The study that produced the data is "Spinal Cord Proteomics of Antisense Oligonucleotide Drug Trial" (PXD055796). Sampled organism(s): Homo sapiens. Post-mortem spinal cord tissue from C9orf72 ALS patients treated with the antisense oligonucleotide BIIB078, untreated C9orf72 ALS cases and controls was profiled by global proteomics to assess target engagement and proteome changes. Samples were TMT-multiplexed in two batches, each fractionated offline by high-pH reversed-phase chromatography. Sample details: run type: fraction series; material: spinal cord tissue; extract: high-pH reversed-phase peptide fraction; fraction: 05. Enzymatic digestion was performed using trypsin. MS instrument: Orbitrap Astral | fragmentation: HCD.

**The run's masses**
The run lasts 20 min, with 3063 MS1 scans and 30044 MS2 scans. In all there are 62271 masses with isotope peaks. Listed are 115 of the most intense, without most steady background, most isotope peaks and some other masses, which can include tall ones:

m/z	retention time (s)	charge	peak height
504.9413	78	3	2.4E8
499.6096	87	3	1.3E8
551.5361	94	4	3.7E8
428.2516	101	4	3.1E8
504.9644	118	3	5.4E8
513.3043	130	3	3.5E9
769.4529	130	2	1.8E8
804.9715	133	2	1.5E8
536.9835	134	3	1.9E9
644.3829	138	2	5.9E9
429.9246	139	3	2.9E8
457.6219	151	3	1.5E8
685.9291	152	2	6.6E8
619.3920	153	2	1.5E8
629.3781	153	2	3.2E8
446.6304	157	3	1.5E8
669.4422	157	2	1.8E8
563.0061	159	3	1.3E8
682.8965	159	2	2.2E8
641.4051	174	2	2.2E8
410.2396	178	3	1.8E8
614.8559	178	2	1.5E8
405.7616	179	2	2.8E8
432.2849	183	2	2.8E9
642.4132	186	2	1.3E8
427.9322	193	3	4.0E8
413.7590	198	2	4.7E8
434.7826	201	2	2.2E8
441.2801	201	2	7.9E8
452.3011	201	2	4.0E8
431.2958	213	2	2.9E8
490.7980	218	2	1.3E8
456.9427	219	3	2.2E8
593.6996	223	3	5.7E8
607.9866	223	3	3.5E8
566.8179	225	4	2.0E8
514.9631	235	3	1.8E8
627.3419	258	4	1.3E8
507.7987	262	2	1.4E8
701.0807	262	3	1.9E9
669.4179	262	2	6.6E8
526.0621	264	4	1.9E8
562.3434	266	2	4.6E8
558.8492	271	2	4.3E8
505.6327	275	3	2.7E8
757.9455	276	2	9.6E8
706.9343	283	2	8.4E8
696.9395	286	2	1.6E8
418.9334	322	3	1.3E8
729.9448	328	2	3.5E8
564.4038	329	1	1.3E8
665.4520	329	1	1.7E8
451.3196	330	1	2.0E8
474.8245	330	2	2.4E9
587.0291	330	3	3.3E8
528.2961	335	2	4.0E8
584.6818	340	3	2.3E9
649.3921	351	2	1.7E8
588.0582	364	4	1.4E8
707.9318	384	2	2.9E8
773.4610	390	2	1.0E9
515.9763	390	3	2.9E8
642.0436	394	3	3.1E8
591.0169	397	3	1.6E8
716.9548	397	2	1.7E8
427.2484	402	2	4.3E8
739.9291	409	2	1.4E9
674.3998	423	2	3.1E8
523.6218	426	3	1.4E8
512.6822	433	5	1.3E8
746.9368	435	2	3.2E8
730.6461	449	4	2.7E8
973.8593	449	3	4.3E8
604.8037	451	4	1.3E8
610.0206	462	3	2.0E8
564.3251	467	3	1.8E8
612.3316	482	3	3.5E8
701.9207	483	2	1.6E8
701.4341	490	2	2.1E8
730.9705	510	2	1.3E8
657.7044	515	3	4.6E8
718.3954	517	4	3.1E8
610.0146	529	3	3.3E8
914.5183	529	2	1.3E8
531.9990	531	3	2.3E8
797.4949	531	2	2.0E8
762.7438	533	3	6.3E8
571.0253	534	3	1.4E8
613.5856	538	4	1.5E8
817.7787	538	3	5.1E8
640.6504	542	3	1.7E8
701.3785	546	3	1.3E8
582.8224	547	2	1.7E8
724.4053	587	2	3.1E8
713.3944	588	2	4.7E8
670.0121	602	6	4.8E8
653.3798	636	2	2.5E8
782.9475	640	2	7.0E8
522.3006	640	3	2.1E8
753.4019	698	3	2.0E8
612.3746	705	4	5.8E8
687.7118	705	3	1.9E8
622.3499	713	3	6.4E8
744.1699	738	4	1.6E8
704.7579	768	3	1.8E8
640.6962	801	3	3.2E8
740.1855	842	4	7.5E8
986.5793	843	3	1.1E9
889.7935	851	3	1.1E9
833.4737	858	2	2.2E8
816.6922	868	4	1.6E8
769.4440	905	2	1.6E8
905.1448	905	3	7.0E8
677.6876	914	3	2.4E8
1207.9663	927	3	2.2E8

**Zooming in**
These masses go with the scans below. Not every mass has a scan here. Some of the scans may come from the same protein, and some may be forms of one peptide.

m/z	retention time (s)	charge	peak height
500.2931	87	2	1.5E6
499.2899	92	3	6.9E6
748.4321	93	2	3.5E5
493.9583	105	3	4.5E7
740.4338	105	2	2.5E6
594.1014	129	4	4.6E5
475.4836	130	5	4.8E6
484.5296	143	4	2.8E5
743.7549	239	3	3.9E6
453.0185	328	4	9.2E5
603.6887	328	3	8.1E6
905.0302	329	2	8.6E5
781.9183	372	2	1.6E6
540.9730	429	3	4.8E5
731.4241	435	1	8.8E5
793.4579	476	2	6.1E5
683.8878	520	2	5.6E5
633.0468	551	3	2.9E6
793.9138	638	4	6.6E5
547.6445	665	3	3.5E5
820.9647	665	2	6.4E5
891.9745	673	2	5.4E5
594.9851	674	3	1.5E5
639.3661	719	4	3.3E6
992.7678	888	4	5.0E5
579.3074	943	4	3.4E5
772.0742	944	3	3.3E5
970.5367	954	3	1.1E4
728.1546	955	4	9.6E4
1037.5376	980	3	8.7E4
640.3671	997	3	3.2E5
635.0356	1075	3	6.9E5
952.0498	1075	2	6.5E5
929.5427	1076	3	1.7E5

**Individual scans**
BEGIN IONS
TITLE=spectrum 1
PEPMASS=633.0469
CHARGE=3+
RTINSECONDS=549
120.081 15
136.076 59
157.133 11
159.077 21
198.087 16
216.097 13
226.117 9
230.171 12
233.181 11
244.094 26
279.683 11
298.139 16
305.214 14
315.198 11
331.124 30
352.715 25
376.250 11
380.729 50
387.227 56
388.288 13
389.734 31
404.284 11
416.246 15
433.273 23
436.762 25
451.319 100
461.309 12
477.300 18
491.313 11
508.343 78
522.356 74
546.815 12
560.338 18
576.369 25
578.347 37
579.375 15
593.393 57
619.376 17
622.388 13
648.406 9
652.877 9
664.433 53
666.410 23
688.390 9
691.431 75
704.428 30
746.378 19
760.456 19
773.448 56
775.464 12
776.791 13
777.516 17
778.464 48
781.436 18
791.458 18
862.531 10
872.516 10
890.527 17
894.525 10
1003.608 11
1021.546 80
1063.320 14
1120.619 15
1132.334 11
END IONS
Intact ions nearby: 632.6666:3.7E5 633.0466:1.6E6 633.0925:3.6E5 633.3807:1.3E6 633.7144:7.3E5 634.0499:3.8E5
Peptide: [TMTpro]-ATVQSVLLDSAGK[TMTpro] - 99%
Peak identities: 198.09 is internal-SAG-H2O | 216.10 is internal-SAG | 305.21 is whole tag | 331.12 is internal-DSAG | 376.25 is b1 | 451.32 is y1 | 477.30 is b2 | 491.31 is y2-NH3 | 508.34 is y2 | 576.37 is b3 | 579.38 is y3 | 648.41 is y4-H2O | 652.88 is y10-NH3²⁺ | 666.41 is y4 | 704.43 is b4 | 773.45 is b5-H2O | 781.44 is y5 | 791.46 is b5 | 862.53 is a6 | 872.52 is b6-H2O | 890.53 is b6 | 894.53 is y6 | 1003.61 is b7

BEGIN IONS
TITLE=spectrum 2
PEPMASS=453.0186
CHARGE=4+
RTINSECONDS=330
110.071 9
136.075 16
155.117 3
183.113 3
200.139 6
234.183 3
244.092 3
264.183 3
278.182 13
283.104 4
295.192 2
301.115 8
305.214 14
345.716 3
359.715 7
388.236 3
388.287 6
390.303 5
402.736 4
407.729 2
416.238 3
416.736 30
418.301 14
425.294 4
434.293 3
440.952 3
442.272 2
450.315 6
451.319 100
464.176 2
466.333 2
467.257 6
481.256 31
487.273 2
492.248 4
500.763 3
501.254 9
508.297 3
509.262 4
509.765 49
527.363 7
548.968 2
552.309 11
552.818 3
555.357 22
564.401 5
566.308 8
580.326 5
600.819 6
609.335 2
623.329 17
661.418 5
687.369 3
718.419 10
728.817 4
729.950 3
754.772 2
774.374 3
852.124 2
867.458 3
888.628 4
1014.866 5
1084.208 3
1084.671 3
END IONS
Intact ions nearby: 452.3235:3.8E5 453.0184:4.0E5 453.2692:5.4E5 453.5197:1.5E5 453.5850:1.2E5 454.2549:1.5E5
Peptide: [TMTpro]-LHYNEGLNIK[TMTpro] - 99%
Peak identities: 110.07 is Imm-H | 136.08 is Imm-Y | 244.09 is internal-NE | 278.18 is b2²⁺ | 283.10 is internal-NEG-H2O | 301.12 is internal-NEG | 305.21 is whole tag | 359.72 is b3²⁺ | 390.30 is a1 | 407.73 is b4-H2O²⁺ | 416.74 is b4²⁺ | 418.30 is b1 | 434.29 is y1-NH3 | 451.32 is y1 | 464.18 is internal-YNEG | 481.26 is b5²⁺ | 500.76 is b6-H2O²⁺ | 501.25 is b6-NH3²⁺ | 509.77 is b6²⁺ | 527.36 is a2 | 555.36 is b2 | 564.40 is y2 | 566.31 is b7²⁺ | 623.33 is b8²⁺ | 661.42 is y3-NH3 | 718.42 is b3

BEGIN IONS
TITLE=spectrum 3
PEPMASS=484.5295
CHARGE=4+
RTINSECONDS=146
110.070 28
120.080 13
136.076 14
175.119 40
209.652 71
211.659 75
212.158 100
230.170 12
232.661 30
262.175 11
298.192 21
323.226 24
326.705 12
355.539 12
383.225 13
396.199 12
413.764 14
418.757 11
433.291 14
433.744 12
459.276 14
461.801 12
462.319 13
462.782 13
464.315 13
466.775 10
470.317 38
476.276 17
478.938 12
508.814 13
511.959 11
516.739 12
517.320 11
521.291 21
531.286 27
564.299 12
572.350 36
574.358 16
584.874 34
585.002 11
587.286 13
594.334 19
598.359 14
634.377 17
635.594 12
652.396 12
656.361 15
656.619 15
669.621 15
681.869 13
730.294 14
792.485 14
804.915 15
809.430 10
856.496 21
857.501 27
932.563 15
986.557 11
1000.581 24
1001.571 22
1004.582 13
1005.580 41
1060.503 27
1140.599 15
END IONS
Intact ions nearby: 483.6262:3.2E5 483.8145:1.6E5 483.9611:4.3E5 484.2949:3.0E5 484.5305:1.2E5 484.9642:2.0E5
Peptide: not identified

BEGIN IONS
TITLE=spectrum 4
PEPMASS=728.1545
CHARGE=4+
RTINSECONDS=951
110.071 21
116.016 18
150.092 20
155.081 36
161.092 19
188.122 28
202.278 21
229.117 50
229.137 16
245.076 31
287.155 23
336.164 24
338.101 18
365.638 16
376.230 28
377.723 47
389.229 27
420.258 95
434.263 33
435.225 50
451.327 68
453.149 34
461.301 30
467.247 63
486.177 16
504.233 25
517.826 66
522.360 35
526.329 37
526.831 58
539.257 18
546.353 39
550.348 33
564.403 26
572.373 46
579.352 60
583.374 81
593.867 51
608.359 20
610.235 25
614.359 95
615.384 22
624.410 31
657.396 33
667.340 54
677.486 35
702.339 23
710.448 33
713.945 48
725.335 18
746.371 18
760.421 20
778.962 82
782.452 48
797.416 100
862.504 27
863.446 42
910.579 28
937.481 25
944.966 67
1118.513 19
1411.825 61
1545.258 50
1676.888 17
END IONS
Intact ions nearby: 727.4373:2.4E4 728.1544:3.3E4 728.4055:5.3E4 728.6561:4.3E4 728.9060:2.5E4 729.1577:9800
Peptide: [TMTpro]-VGALHGVLYVLEC[Carbamidomethyl]DLLDDTAK[TMTpro] - 90%
Peak identities: 110.07 is Imm-H | 420.26 is b6²⁺ | 451.33 is y1 | 461.30 is b2 | 522.36 is y2 | 526.33 is b8²⁺ | 657.40 is b10²⁺ | 713.95 is b11²⁺

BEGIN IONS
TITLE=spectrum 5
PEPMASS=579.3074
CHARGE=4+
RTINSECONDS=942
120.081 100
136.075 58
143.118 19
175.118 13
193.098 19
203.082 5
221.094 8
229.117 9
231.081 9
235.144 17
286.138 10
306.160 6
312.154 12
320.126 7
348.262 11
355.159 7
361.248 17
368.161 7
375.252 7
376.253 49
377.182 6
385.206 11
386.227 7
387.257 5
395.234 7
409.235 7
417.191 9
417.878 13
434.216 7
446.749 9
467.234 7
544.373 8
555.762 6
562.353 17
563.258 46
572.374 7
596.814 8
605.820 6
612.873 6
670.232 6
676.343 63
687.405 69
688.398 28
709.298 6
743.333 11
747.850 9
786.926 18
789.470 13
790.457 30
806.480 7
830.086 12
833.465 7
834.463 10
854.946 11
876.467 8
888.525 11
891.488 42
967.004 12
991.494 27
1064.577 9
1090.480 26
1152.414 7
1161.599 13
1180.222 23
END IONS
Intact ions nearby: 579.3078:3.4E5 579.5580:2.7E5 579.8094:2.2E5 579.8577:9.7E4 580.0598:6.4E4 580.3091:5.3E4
Peptide: [TMTpro]-APVDFGYVGIDSILEQMR - 99%
Peak identities: 120.08 is Imm-F | 136.08 is Imm-Y | 175.12 is y1 | 193.10 is internal-GY-CO | 221.09 is internal-GY | 229.12 is internal-ID | 286.14 is internal-GID | 306.16 is y2 | 312.15 is internal-PVD | 320.13 is internal-DFG | 348.26 is a1 | 368.16 is internal-FGY | 376.25 is b1 | 377.18 is internal-GYVG | 385.21 is internal-VGID | 417.19 is y3-NH3 | 434.22 is y3 | 544.37 is a3 | 563.26 is y4 | 572.37 is b3 | 676.34 is y5 | 687.41 is b4 | 806.48 is a5 | 834.46 is b5 | 876.47 is y7 | 891.49 is b6 | 991.49 is y8 | 1161.60 is y10

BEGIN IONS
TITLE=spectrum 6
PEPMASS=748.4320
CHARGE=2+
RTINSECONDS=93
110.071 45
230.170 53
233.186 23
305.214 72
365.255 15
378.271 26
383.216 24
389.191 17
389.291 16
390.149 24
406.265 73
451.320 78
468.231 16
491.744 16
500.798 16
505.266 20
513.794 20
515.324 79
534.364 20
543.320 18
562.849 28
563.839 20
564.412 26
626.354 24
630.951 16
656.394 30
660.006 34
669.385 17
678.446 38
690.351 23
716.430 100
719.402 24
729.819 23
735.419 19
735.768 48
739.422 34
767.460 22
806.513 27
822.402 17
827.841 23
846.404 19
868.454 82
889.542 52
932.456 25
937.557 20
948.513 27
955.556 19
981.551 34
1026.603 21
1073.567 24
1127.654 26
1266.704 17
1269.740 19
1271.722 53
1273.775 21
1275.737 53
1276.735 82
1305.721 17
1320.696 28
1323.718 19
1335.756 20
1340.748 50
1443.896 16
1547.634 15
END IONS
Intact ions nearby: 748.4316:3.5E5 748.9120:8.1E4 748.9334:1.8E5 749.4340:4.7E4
Peptide: [TMTpro]-THM[Oxidation]QNIK[TMTpro] - 99%
Peak identities: 110.07 is Imm-H | 305.21 is whole tag | 378.27 is a1 | 406.27 is b1 | 451.32 is y1 | 515.32 is a2 | 543.32 is b2 | 564.41 is y2 | 626.35 is b3-CH4SO | 678.45 is y3 | 690.35 is b3 | 716.43 is precursor-CH4SO²⁺ | 739.42 is precursor-H2O²⁺ | 806.51 is y4 | 868.45 is b5-CH4SO | 889.54 is y5-CH4SO | 932.46 is b5 | 1026.60 is y6-CH4SO | 1073.57 is y6-NH3

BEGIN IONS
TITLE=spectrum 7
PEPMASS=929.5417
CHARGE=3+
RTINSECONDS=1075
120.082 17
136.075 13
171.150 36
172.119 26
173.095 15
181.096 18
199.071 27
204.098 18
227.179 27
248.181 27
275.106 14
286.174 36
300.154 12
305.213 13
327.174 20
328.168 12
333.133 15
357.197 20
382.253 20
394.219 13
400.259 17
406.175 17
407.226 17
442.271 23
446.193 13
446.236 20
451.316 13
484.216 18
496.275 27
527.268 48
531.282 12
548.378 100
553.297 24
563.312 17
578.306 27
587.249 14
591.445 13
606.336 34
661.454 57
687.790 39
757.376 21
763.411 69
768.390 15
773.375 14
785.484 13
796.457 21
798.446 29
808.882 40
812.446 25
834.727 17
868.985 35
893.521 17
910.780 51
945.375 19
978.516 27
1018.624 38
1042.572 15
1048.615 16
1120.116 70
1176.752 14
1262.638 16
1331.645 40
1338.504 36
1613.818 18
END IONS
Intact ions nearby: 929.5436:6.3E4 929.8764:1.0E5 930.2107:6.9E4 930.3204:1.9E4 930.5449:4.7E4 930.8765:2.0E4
Peptide: TALLDAAGVASLLTTAEVVVTEIPK[TMTpro] - 85%
Peak identities: 286.17 is b3 | 305.21 is whole tag | 451.32 is y1 | 496.28 is b5-H2O | 548.38 is y2 | 661.45 is y3 | 812.45 is b9

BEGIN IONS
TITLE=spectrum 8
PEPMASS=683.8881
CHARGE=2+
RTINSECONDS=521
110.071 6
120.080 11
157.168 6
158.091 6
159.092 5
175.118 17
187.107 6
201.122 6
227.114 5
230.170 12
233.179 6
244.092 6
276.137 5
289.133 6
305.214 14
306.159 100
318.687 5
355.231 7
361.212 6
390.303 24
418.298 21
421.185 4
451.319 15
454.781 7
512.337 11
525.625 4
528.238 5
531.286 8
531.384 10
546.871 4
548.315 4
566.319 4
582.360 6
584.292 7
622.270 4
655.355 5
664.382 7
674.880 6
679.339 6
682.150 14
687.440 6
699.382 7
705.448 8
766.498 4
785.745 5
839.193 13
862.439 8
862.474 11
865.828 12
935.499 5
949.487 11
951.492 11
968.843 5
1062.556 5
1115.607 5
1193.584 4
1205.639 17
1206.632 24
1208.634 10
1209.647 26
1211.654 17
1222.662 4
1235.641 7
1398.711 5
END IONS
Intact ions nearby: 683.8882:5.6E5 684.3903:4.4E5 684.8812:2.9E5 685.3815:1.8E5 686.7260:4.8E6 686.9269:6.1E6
Peptide: [TMTpro]-ILSSIQDMR - 99%
Peak identities: 158.09 is y1-NH3 | 175.12 is y1 | 289.13 is y2-NH3 | 305.21 is whole tag | 306.16 is y2 | 390.30 is a1 | 418.30 is b1 | 421.19 is y3 | 531.38 is b2 | 674.88 is precursor-H2O²⁺ | 687.44 is b4-H2O | 705.45 is b4 | 949.49 is y8

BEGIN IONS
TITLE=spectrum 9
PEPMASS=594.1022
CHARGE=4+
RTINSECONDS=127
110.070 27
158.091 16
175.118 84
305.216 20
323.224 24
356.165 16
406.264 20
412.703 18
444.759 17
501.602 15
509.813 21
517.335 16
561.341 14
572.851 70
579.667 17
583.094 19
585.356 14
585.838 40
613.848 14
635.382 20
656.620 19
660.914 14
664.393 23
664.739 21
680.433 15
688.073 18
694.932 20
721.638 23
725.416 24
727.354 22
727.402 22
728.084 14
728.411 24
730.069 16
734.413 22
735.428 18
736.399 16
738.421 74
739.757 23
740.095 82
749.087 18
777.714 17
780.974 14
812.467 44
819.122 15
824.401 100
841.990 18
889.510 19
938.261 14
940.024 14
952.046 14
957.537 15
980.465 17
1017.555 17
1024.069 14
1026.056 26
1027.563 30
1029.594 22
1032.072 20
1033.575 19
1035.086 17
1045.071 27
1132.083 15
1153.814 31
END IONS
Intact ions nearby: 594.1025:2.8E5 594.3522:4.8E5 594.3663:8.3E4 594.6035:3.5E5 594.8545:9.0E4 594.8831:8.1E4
Peptide: [TMTpro]-RTEITIVK[TMTpro]PQESAHR - 99%
Peak identities: 110.07 is Imm-H | 158.09 is y1-NH3 | 175.12 is y1 | 305.22 is whole tag | 412.70 is y7²⁺ | 444.76 is b5-NH3²⁺ | 509.81 is b6²⁺ | 517.34 is b8³⁺ | 635.38 is b11³⁺ | 664.39 is b12³⁺ | 688.07 is b13³⁺ | 727.35 is y6 | 824.40 is y7 | 841.99 is y12²⁺

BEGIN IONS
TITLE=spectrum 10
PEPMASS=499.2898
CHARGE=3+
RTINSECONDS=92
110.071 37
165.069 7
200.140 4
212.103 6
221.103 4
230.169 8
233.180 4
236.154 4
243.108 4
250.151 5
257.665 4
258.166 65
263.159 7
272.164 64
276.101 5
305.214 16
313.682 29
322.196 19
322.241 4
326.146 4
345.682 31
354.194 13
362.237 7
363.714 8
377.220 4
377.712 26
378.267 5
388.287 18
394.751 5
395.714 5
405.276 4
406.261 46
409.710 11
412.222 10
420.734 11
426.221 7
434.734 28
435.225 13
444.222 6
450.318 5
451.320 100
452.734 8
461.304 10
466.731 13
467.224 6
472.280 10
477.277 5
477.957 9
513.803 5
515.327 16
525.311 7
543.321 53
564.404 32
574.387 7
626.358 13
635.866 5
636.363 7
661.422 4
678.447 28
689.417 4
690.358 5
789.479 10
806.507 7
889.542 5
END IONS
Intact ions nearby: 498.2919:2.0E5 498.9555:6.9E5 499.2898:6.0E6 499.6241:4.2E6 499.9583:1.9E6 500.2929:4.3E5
The same neutral mass as scan 6, at another charge and at about the same time. Recurring here: scan 6's b1, b2, b3, y1, y2, y3 and y4.
Peptide: [TMTpro]-THM[Oxidation]QNIK[TMTpro] - 99%
Peak identities: 110.07 is Imm-H | 243.11 is internal-QN | 263.16 is b2-H2O²⁺ | 272.16 is b2²⁺ | 276.10 is internal-M[Oxidation]Q | 305.21 is whole tag | 345.68 is b3²⁺ | 378.27 is a1 | 406.26 is b1 | 409.71 is b4²⁺ | 451.32 is y1 | 466.73 is b5²⁺ | 477.28 is y5²⁺ | 477.96 is precursor-CH4SO³⁺ | 515.33 is a2 | 525.31 is b2-H2O | 543.32 is b2 | 564.40 is y2 | 626.36 is b3-CH4SO | 661.42 is y3-NH3 | 678.45 is y3 | 690.36 is b3 | 789.48 is y4-NH3 | 806.51 is y4 | 889.54 is y5-CH4SO

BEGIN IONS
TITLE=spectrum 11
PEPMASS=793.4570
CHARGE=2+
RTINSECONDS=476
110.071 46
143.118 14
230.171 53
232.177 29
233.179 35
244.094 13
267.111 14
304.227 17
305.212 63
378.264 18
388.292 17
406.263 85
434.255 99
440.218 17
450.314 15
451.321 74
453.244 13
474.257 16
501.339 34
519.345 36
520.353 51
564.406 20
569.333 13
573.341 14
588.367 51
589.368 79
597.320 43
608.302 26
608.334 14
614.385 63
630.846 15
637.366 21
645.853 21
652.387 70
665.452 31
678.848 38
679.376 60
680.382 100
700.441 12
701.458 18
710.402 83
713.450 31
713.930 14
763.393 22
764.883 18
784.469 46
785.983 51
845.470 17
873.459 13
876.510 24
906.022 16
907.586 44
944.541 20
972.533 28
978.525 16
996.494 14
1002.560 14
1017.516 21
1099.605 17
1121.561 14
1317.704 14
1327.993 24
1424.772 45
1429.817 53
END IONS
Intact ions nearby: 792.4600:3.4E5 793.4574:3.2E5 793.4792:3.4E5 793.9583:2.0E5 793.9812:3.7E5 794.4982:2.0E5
Peptide: [TMTpro]-EYLYVYK[TMTpro] - 99%
Peak identities: 305.21 is whole tag | 406.26 is a1 | 434.26 is b1 | 440.22 is internal-YLY | 451.32 is y1 | 569.33 is a2 | 597.32 is b2 | 614.39 is y2 | 710.40 is b3 | 713.45 is y3 | 845.47 is a4 | 873.46 is b4 | 876.51 is y4 | 944.54 is a5 | 972.53 is b5

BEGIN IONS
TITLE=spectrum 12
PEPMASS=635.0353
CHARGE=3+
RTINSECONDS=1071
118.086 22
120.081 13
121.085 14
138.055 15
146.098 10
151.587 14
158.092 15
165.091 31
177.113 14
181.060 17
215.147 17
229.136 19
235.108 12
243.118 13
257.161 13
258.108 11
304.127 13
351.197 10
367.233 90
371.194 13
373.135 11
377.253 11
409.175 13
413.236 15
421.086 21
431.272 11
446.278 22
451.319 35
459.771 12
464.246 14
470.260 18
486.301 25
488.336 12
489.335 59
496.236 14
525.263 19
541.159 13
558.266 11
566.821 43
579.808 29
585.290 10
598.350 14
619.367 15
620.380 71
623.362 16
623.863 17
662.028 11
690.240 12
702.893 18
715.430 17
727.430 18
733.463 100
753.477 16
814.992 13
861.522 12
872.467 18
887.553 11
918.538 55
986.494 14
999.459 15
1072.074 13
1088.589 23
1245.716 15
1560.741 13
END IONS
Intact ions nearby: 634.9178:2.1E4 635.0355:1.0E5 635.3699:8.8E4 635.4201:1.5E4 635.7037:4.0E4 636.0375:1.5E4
Peptide: [TMTpro]-ALMLQGVDLLADAVAV - 90%
Peak identities: 118.09 is y1 | 258.11 is internal-ADA | 371.19 is internal-LADA | 413.24 is internal-DLLA | 489.34 is b2 | 620.38 is b3 | 733.46 is b4 | 861.52 is b5 | 918.54 is b6 | 1245.72 is b9

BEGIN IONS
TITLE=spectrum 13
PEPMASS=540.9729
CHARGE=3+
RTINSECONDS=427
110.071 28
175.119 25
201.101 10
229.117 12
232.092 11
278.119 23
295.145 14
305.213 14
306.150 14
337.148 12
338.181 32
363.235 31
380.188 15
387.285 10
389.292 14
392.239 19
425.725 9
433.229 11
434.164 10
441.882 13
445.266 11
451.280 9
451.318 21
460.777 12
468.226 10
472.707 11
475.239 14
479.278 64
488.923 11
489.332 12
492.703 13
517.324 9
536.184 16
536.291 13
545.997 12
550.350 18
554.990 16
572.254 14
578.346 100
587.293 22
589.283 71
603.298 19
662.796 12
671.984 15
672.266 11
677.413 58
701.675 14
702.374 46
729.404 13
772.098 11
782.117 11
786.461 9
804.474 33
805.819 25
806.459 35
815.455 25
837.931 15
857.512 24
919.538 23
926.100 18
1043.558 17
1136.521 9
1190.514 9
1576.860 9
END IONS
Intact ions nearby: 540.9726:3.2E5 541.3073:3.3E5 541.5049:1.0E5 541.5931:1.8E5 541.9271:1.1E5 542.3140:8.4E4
Peptide: [TMTpro]-SSVVELINHYR - 99%
Peak identities: 110.07 is Imm-H | 175.12 is y1 | 229.12 is internal-VE | 295.15 is y4²⁺ | 305.21 is whole tag | 338.18 is y2 | 392.24 is b1 | 451.28 is a2 | 475.24 is y3 | 479.28 is b2 | 550.35 is a3 | 572.25 is y4-NH3 | 578.35 is b3 | 589.28 is y4 | 677.41 is b4 | 702.37 is y5 | 806.46 is b5 | 815.46 is y6 | 919.54 is b6 | 1043.56 is y8

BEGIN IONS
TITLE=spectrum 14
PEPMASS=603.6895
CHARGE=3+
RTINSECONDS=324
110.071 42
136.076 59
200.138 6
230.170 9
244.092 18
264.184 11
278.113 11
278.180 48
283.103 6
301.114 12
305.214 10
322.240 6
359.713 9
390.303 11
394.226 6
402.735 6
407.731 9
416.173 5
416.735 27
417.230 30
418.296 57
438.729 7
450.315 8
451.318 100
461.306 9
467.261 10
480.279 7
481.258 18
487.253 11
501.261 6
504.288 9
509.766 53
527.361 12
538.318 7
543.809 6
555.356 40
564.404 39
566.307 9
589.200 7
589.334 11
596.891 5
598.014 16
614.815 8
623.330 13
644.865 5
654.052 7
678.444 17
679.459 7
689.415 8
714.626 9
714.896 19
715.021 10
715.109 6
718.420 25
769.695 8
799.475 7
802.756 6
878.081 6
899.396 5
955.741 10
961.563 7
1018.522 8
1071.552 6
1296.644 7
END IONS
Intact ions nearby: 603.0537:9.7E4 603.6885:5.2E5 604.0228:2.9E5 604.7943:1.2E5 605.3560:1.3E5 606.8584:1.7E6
The same neutral mass as scan 2, at another charge and at about the same time. Shared peaks include that scan's b3²⁺, b4²⁺, b5²⁺, b6²⁺, b7²⁺, b8²⁺, y1 and y2.
Peptide: [TMTpro]-LHYNEGLNIK[TMTpro] - 99%
Peak identities: 110.07 is Imm-H | 136.08 is Imm-Y | 244.09 is internal-NE | 278.11 is internal-YN | 278.18 is b2²⁺ | 283.10 is internal-NEG-H2O | 301.11 is internal-NEG | 305.21 is whole tag | 359.71 is b3²⁺ | 390.30 is a1 | 407.73 is b4-H2O²⁺ | 416.74 is b4²⁺ | 418.30 is b1 | 451.32 is y1 | 481.26 is b5²⁺ | 509.77 is b6²⁺ | 527.36 is a2 | 555.36 is b2 | 564.40 is y2 | 566.31 is b7²⁺ | 598.01 is precursor-NH3³⁺ | 614.82 is b8-NH3²⁺ | 623.33 is b8²⁺ | 678.44 is y3 | 718.42 is b3 | 1018.52 is b6

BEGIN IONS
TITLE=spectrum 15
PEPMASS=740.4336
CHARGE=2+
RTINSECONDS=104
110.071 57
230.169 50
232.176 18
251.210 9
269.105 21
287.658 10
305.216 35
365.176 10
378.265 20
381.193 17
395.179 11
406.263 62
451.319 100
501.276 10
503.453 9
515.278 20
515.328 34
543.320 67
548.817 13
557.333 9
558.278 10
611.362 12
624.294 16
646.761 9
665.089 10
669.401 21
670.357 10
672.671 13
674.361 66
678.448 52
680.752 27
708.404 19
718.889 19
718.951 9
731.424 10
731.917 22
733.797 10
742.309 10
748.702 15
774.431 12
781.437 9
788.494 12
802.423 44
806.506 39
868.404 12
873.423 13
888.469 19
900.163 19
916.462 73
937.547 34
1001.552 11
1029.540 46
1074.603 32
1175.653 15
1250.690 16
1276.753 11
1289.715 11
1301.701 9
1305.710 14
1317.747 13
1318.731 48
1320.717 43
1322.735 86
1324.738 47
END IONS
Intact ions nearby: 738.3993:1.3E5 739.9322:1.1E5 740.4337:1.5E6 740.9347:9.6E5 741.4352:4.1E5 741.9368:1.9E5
Compared with scan 10, this peptide measures about 15.99 Da lighter. Recurring here: scan 10's b1, b2, y1, y3 and y4. Moved by the same mass: that scan's b3 to 674.36.
Peptide: [TMTpro]-THMQNIK[TMTpro] - 98%
Peak identities: 110.07 is Imm-H | 269.11 is internal-HM | 305.22 is whole tag | 378.27 is a1 | 406.26 is b1 | 451.32 is y1 | 515.28 is b6²⁺ | 515.33 is a2 | 543.32 is b2 | 674.36 is b3 | 678.45 is y3 | 731.42 is precursor-H2O²⁺ | 731.92 is precursor-NH3²⁺ | 774.43 is a4 | 788.49 is y4-H2O | 802.42 is b4 | 806.51 is y4 | 888.47 is a5 | 916.46 is b5 | 937.55 is y5 | 1001.55 is a6 | 1029.54 is b6 | 1074.60 is y6

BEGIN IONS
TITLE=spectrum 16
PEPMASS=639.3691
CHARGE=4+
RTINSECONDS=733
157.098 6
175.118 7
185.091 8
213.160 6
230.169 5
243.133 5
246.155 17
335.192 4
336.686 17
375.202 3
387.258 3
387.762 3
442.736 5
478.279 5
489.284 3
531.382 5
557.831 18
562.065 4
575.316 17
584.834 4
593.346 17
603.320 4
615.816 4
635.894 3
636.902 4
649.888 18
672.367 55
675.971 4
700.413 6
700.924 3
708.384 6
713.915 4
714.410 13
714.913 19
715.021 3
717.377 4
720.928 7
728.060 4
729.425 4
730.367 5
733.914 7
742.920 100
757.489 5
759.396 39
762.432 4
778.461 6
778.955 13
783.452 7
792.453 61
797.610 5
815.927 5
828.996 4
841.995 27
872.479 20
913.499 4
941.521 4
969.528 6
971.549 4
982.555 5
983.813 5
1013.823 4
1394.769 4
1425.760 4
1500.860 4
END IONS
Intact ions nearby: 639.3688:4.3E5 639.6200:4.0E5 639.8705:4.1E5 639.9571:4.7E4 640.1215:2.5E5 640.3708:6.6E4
Peptide: [TMTpro]-LLSRPQDALEGVVLSPSLEAR - 99%
Peak identities: 157.10 is internal-GV | 175.12 is y1 | 185.09 is internal-SP | 213.16 is internal-VL | 243.13 is internal-LE | 246.16 is y2 | 336.69 is y6²⁺ | 375.20 is y3 | 387.76 is b4²⁺ | 531.38 is b2 | 557.83 is b7²⁺ | 575.32 is y5 | 584.83 is b8-NH3²⁺ | 593.35 is b8²⁺ | 649.89 is b9²⁺ | 672.37 is y6 | 714.41 is b10²⁺ | 714.91 is b10²⁺ iso1 | 733.91 is b11-H2O²⁺ | 742.92 is b11²⁺ | 757.49 is b4-NH3 | 759.40 is y7 | 783.45 is b12-H2O²⁺ | 792.45 is b12²⁺ | 842.00 is b13²⁺ | 872.48 is y8 | 971.55 is y9

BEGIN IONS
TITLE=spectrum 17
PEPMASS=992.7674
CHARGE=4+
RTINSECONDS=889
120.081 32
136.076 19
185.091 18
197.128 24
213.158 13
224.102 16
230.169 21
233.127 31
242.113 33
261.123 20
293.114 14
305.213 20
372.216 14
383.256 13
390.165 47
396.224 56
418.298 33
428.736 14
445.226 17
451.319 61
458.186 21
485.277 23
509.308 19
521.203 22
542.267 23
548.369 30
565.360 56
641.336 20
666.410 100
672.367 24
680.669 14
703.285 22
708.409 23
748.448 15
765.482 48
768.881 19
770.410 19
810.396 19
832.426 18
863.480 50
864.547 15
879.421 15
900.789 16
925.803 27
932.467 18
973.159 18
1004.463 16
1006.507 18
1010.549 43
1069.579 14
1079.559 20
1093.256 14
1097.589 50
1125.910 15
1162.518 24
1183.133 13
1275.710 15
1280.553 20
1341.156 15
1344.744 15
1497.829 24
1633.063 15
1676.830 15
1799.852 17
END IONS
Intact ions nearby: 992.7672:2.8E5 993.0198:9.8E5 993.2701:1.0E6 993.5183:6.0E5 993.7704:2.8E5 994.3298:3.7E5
Peptide: [TMTpro]-LQSTEFSPSGSETGSPGLQIYPYEMLVVTNK[TMTpro] - 90%
Peak identities: 120.08 is Imm-F | 136.08 is Imm-Y | 224.10 is internal-PSG-H2O | 242.11 is internal-PSG | 305.21 is whole tag | 390.17 is internal-PYE | 396.22 is internal-PGLQ | 418.30 is b1 | 451.32 is y1 | 458.19 is internal-PSGSE | 509.31 is internal-PGLQI | 521.20 is internal-PYEM | 565.36 is y2 | 666.41 is y3 | 672.37 is internal-PGLQIY | 748.45 is y4-NH3 | 765.48 is y4 | 863.48 is b5 | 864.55 is y5 | 1010.55 is b6 | 1069.58 is a7 | 1079.56 is b7-H2O | 1097.59 is b7 | 1497.83 is y10 | 1799.85 is b15

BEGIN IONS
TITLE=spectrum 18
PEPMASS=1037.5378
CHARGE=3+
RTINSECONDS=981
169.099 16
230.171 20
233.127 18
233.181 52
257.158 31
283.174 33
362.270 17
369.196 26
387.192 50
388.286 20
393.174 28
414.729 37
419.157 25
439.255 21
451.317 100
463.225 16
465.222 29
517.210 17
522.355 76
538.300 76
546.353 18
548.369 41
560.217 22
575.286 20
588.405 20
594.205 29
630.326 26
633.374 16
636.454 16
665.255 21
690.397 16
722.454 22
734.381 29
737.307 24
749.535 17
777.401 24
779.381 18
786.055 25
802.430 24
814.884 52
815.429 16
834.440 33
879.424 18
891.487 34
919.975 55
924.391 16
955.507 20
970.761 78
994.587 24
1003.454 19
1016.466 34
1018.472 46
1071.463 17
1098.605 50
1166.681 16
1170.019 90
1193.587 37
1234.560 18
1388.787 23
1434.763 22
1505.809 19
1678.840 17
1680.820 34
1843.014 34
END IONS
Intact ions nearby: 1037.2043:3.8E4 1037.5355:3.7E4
Peptide: [TMTpro]-ADGQTPVSMQDMLTYTAMDILAK[TMTpro] via the M+2 peak - 75%
Peak identities: 451.32 is y1 | 522.36 is y2 | 777.40 is b5 | 955.51 is b7-H2O | 994.59 is y6 | 1166.68 is y8

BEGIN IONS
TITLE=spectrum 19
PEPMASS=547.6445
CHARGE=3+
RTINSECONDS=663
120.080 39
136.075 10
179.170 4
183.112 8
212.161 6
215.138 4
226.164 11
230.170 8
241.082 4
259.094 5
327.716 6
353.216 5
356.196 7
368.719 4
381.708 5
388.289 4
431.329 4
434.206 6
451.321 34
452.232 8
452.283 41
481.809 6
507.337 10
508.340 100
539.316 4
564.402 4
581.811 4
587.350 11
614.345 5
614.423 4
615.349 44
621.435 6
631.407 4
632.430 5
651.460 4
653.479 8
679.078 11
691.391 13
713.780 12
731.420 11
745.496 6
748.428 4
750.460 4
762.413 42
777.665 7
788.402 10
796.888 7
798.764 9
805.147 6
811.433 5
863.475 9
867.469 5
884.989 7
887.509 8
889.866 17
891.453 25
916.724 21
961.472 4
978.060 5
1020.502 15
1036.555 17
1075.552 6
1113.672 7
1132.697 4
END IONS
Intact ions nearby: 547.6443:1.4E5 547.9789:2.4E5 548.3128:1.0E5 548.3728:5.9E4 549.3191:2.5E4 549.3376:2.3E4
Peptide: [TMTpro]-FYFEELGK[TMTpro] - 99%
Peak identities: 120.08 is Imm-F | 136.08 is Imm-Y | 226.16 is y1²⁺ | 241.08 is internal-EE-H2O | 259.09 is internal-EE | 451.32 is y1 | 452.28 is b1 | 508.34 is y2 | 587.35 is a2 | 615.35 is b2 | 621.44 is y3 | 750.46 is y4 | 762.41 is b3 | 891.45 is b4 | 1020.50 is b5

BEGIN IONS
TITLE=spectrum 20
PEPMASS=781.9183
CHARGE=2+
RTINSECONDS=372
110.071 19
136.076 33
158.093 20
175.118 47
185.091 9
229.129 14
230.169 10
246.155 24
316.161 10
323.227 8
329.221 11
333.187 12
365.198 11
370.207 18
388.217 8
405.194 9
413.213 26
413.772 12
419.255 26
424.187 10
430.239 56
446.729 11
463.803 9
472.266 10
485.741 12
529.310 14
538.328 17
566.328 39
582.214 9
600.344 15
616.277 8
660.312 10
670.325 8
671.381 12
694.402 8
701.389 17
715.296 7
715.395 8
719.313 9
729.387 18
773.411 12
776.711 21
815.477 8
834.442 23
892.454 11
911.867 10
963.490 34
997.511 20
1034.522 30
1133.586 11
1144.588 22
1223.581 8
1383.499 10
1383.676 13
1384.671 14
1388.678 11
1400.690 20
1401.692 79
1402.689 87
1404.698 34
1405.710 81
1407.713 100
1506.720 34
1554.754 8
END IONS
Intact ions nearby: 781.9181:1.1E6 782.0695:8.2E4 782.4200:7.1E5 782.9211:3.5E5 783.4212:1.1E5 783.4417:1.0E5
Peptide: [TMTpro]-NFYYAAVPSAR - 99%
Peak identities: 136.08 is Imm-Y | 158.09 is y1-NH3 | 175.12 is y1 | 185.09 is internal-PS | 229.13 is y2-NH3 | 246.16 is y2 | 316.16 is y3-NH3 | 333.19 is y3 | 413.21 is y4-NH3 | 419.26 is b1 | 430.24 is y4 | 529.31 is y5 | 538.33 is a2 | 566.33 is b2 | 600.34 is y6 | 671.38 is y7 | 701.39 is a3 | 729.39 is b3 | 773.41 is precursor-NH3²⁺ | 834.44 is y8 | 892.45 is b4 | 963.49 is b5 | 997.51 is y9 | 1034.52 is b6 | 1133.59 is b7 | 1144.59 is y10

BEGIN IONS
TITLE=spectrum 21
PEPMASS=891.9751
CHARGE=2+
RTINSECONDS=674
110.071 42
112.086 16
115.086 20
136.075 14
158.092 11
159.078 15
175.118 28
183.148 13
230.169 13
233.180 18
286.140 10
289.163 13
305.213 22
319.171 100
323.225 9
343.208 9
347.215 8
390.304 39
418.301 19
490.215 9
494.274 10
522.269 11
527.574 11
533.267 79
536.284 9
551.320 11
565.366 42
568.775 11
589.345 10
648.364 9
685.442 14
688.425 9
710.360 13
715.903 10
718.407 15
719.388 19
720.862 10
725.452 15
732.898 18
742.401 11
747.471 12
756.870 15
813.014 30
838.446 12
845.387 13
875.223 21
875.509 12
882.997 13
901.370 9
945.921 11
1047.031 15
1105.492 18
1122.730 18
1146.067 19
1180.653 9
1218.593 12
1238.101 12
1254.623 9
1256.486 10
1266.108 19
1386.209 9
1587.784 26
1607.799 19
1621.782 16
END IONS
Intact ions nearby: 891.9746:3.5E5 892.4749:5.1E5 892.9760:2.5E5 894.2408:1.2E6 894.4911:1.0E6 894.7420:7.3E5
Peptide: [TMTpro]-LFLSC[Carbamidomethyl]PIDVDGSR - 99%
Peak identities: 112.09 is Imm-R-NH3 | 158.09 is y1-NH3 | 175.12 is y1 | 305.21 is whole tag | 319.17 is y3 | 390.30 is a1 | 418.30 is b1 | 533.27 is y5 | 565.37 is b2 | 747.47 is b4-H2O | 1105.49 is y10

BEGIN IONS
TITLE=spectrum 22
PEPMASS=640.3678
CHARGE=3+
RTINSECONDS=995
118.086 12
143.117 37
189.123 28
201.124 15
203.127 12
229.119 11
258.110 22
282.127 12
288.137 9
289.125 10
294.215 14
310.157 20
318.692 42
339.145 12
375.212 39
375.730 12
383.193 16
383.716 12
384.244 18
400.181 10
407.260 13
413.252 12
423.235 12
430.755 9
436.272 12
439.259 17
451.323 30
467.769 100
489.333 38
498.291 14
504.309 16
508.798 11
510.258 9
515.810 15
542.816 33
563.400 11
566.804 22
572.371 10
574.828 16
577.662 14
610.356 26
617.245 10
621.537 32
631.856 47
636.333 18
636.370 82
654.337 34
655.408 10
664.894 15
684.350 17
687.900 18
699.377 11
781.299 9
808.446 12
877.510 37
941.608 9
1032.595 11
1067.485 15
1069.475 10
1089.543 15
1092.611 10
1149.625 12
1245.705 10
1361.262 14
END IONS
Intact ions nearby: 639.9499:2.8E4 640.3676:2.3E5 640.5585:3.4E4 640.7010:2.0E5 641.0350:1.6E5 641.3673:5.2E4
Compared with scan 12, this peptide measures about 16.00 Da heavier. Recurring here: scan 12's b2 and y1. Moved by the same mass: that scan's b3 to 636.37, b5 to 877.51.
Peptide: [TMTpro]-ALM[Oxidation]LQGVDLLADAVAV - 70%
Peak identities: 118.09 is y1 | 189.12 is y2 | 489.33 is b2 | 572.37 is b3-CH4SO | 636.37 is b3 | 877.51 is b5

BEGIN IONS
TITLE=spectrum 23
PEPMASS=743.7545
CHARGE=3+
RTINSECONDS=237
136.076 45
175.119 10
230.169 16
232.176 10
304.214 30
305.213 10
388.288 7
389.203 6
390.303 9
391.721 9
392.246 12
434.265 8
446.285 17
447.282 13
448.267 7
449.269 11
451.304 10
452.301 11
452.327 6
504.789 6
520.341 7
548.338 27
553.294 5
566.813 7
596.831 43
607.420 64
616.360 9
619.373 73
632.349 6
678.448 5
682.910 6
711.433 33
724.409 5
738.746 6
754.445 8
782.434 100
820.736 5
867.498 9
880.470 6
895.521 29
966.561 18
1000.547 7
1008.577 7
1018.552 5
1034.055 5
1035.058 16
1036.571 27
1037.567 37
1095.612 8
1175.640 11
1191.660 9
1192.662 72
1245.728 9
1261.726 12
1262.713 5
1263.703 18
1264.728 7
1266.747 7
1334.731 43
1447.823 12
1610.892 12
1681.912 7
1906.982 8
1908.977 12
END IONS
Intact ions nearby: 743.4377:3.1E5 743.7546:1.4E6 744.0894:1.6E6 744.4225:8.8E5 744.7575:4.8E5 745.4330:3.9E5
Peptide: [TMTpro]-GVSAYLSRPSPFDLFIR - 85%
Peak identities: 136.08 is Imm-Y | 175.12 is y1 | 305.21 is whole tag | 520.34 is a3 | 548.34 is b3 | 619.37 is b4 | 724.41 is y12²⁺ | 754.45 is a5 | 782.43 is b5 | 895.52 is b6 | 1334.73 is y11 | 1447.82 is y12 | 1610.89 is y13 | 1681.91 is b13

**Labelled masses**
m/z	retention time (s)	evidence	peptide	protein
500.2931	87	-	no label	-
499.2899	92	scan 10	[TMTpro]-THM[Oxidation]QNIK[TMTpro]	SEPTIN9
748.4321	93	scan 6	[TMTpro]-THM[Oxidation]QNIK[TMTpro]	SEPTIN9
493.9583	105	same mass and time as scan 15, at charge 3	[TMTpro]-THMQNIK[TMTpro]	SEPTIN9
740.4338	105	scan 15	[TMTpro]-THMQNIK[TMTpro]	SEPTIN9
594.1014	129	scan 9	[TMTpro]-RTEITIVK[TMTpro]PQESAHR	SEPTIN9
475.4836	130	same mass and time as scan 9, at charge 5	[TMTpro]-RTEITIVK[TMTpro]PQESAHR	SEPTIN9
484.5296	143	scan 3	no label	-
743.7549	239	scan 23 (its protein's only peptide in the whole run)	[TMTpro]-GVSAYLSRPSPFDLFIR	Immunoglobulin epsilon heavy chain (P0DOX4) (or a close relative) (rests on one peptide)
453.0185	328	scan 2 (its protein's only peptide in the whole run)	[TMTpro]-LHYNEGLNIK[TMTpro]	PPP1R2B (or a close relative) (rests on one peptide)
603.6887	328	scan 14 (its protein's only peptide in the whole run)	[TMTpro]-LHYNEGLNIK[TMTpro]	PPP1R2B (or a close relative) (rests on one peptide)
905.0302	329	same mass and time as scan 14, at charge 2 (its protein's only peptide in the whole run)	[TMTpro]-LHYNEGLNIK[TMTpro]	PPP1R2B (or a close relative) (rests on one peptide)
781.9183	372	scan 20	[TMTpro]-NFYYAAVPSAR	GALNT2
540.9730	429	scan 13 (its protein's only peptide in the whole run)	[TMTpro]-SSVVELINHYR	PIK3R1 (rests on one peptide)
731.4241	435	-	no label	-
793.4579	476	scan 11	[TMTpro]-EYLYVYK[TMTpro]	TRAPPC8
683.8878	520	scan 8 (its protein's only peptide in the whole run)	[TMTpro]-ILSSIQDMR	EPHB3 (rests on one peptide)
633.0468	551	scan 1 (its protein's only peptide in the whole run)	[TMTpro]-ATVQSVLLDSAGK[TMTpro]	RETSAT (rests on one peptide)
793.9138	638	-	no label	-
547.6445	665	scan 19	[TMTpro]-FYFEELGK[TMTpro]	GALNT2
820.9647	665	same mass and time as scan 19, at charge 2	[TMTpro]-FYFEELGK[TMTpro]	GALNT2
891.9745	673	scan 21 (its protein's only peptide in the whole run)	[TMTpro]-LFLSC[Carbamidomethyl]PIDVDGSR	NAV2 (rests on one peptide)
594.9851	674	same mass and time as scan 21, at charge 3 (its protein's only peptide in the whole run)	[TMTpro]-LFLSC[Carbamidomethyl]PIDVDGSR	NAV2 (rests on one peptide)
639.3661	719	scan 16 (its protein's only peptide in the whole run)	[TMTpro]-LLSRPQDALEGVVLSPSLEAR	ATAD3A (rests on one peptide)
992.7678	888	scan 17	[TMTpro]-LQSTEFSPSGSETGSPGLQIYPYEMLVVTNK[TMTpro]	DMTN
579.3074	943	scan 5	[TMTpro]-APVDFGYVGIDSILEQMR	SEPTIN9
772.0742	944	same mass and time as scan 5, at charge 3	[TMTpro]-APVDFGYVGIDSILEQMR	SEPTIN9
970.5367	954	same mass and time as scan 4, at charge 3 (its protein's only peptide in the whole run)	[TMTpro]-VGALHGVLYVLEC[Carbamidomethyl]DLLDDTAK[TMTpro]	HTT (rests on one peptide)
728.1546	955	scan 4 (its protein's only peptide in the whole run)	[TMTpro]-VGALHGVLYVLEC[Carbamidomethyl]DLLDDTAK[TMTpro]	HTT (rests on one peptide)
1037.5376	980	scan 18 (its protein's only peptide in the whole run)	[TMTpro]-ADGQTPVSMQDMLTYTAMDILAK[TMTpro] via the M+2 peak (uncertain)	CYP46A1, if the peptide is right (rests on one peptide)
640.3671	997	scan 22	[TMTpro]-ALM[Oxidation]LQGVDLLADAVAV (uncertain)	HSPD1, if the peptide is right
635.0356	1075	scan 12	[TMTpro]-ALMLQGVDLLADAVAV	HSPD1
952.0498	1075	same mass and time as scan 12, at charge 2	[TMTpro]-ALMLQGVDLLADAVAV	HSPD1
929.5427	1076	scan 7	TALLDAAGVASLLTTAEVVVTEIPK[TMTpro]	HSPD1

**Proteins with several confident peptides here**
- Scans 5, 6, 9, 10 and 15: 3 peptides of Septin-9 (SEPTIN9, Q9UHD8). These scans cover residues 149-163, 272-289 and 543-549 of its 586 residues.
- Scans 7 and 12: 2 peptides of 60 kDa heat shock protein, mitochondrial (HSPD1, P10809). These scans cover residues 38-53 and 527-551 of its 573 residues. Scan 22 may belong here too.
- Scans 19 and 20: 2 peptides of Polypeptide N-acetylgalactosaminyltransferase 2 (GALNT2, Q10471). These scans cover residues 316-323 and 394-404 of its 571 residues.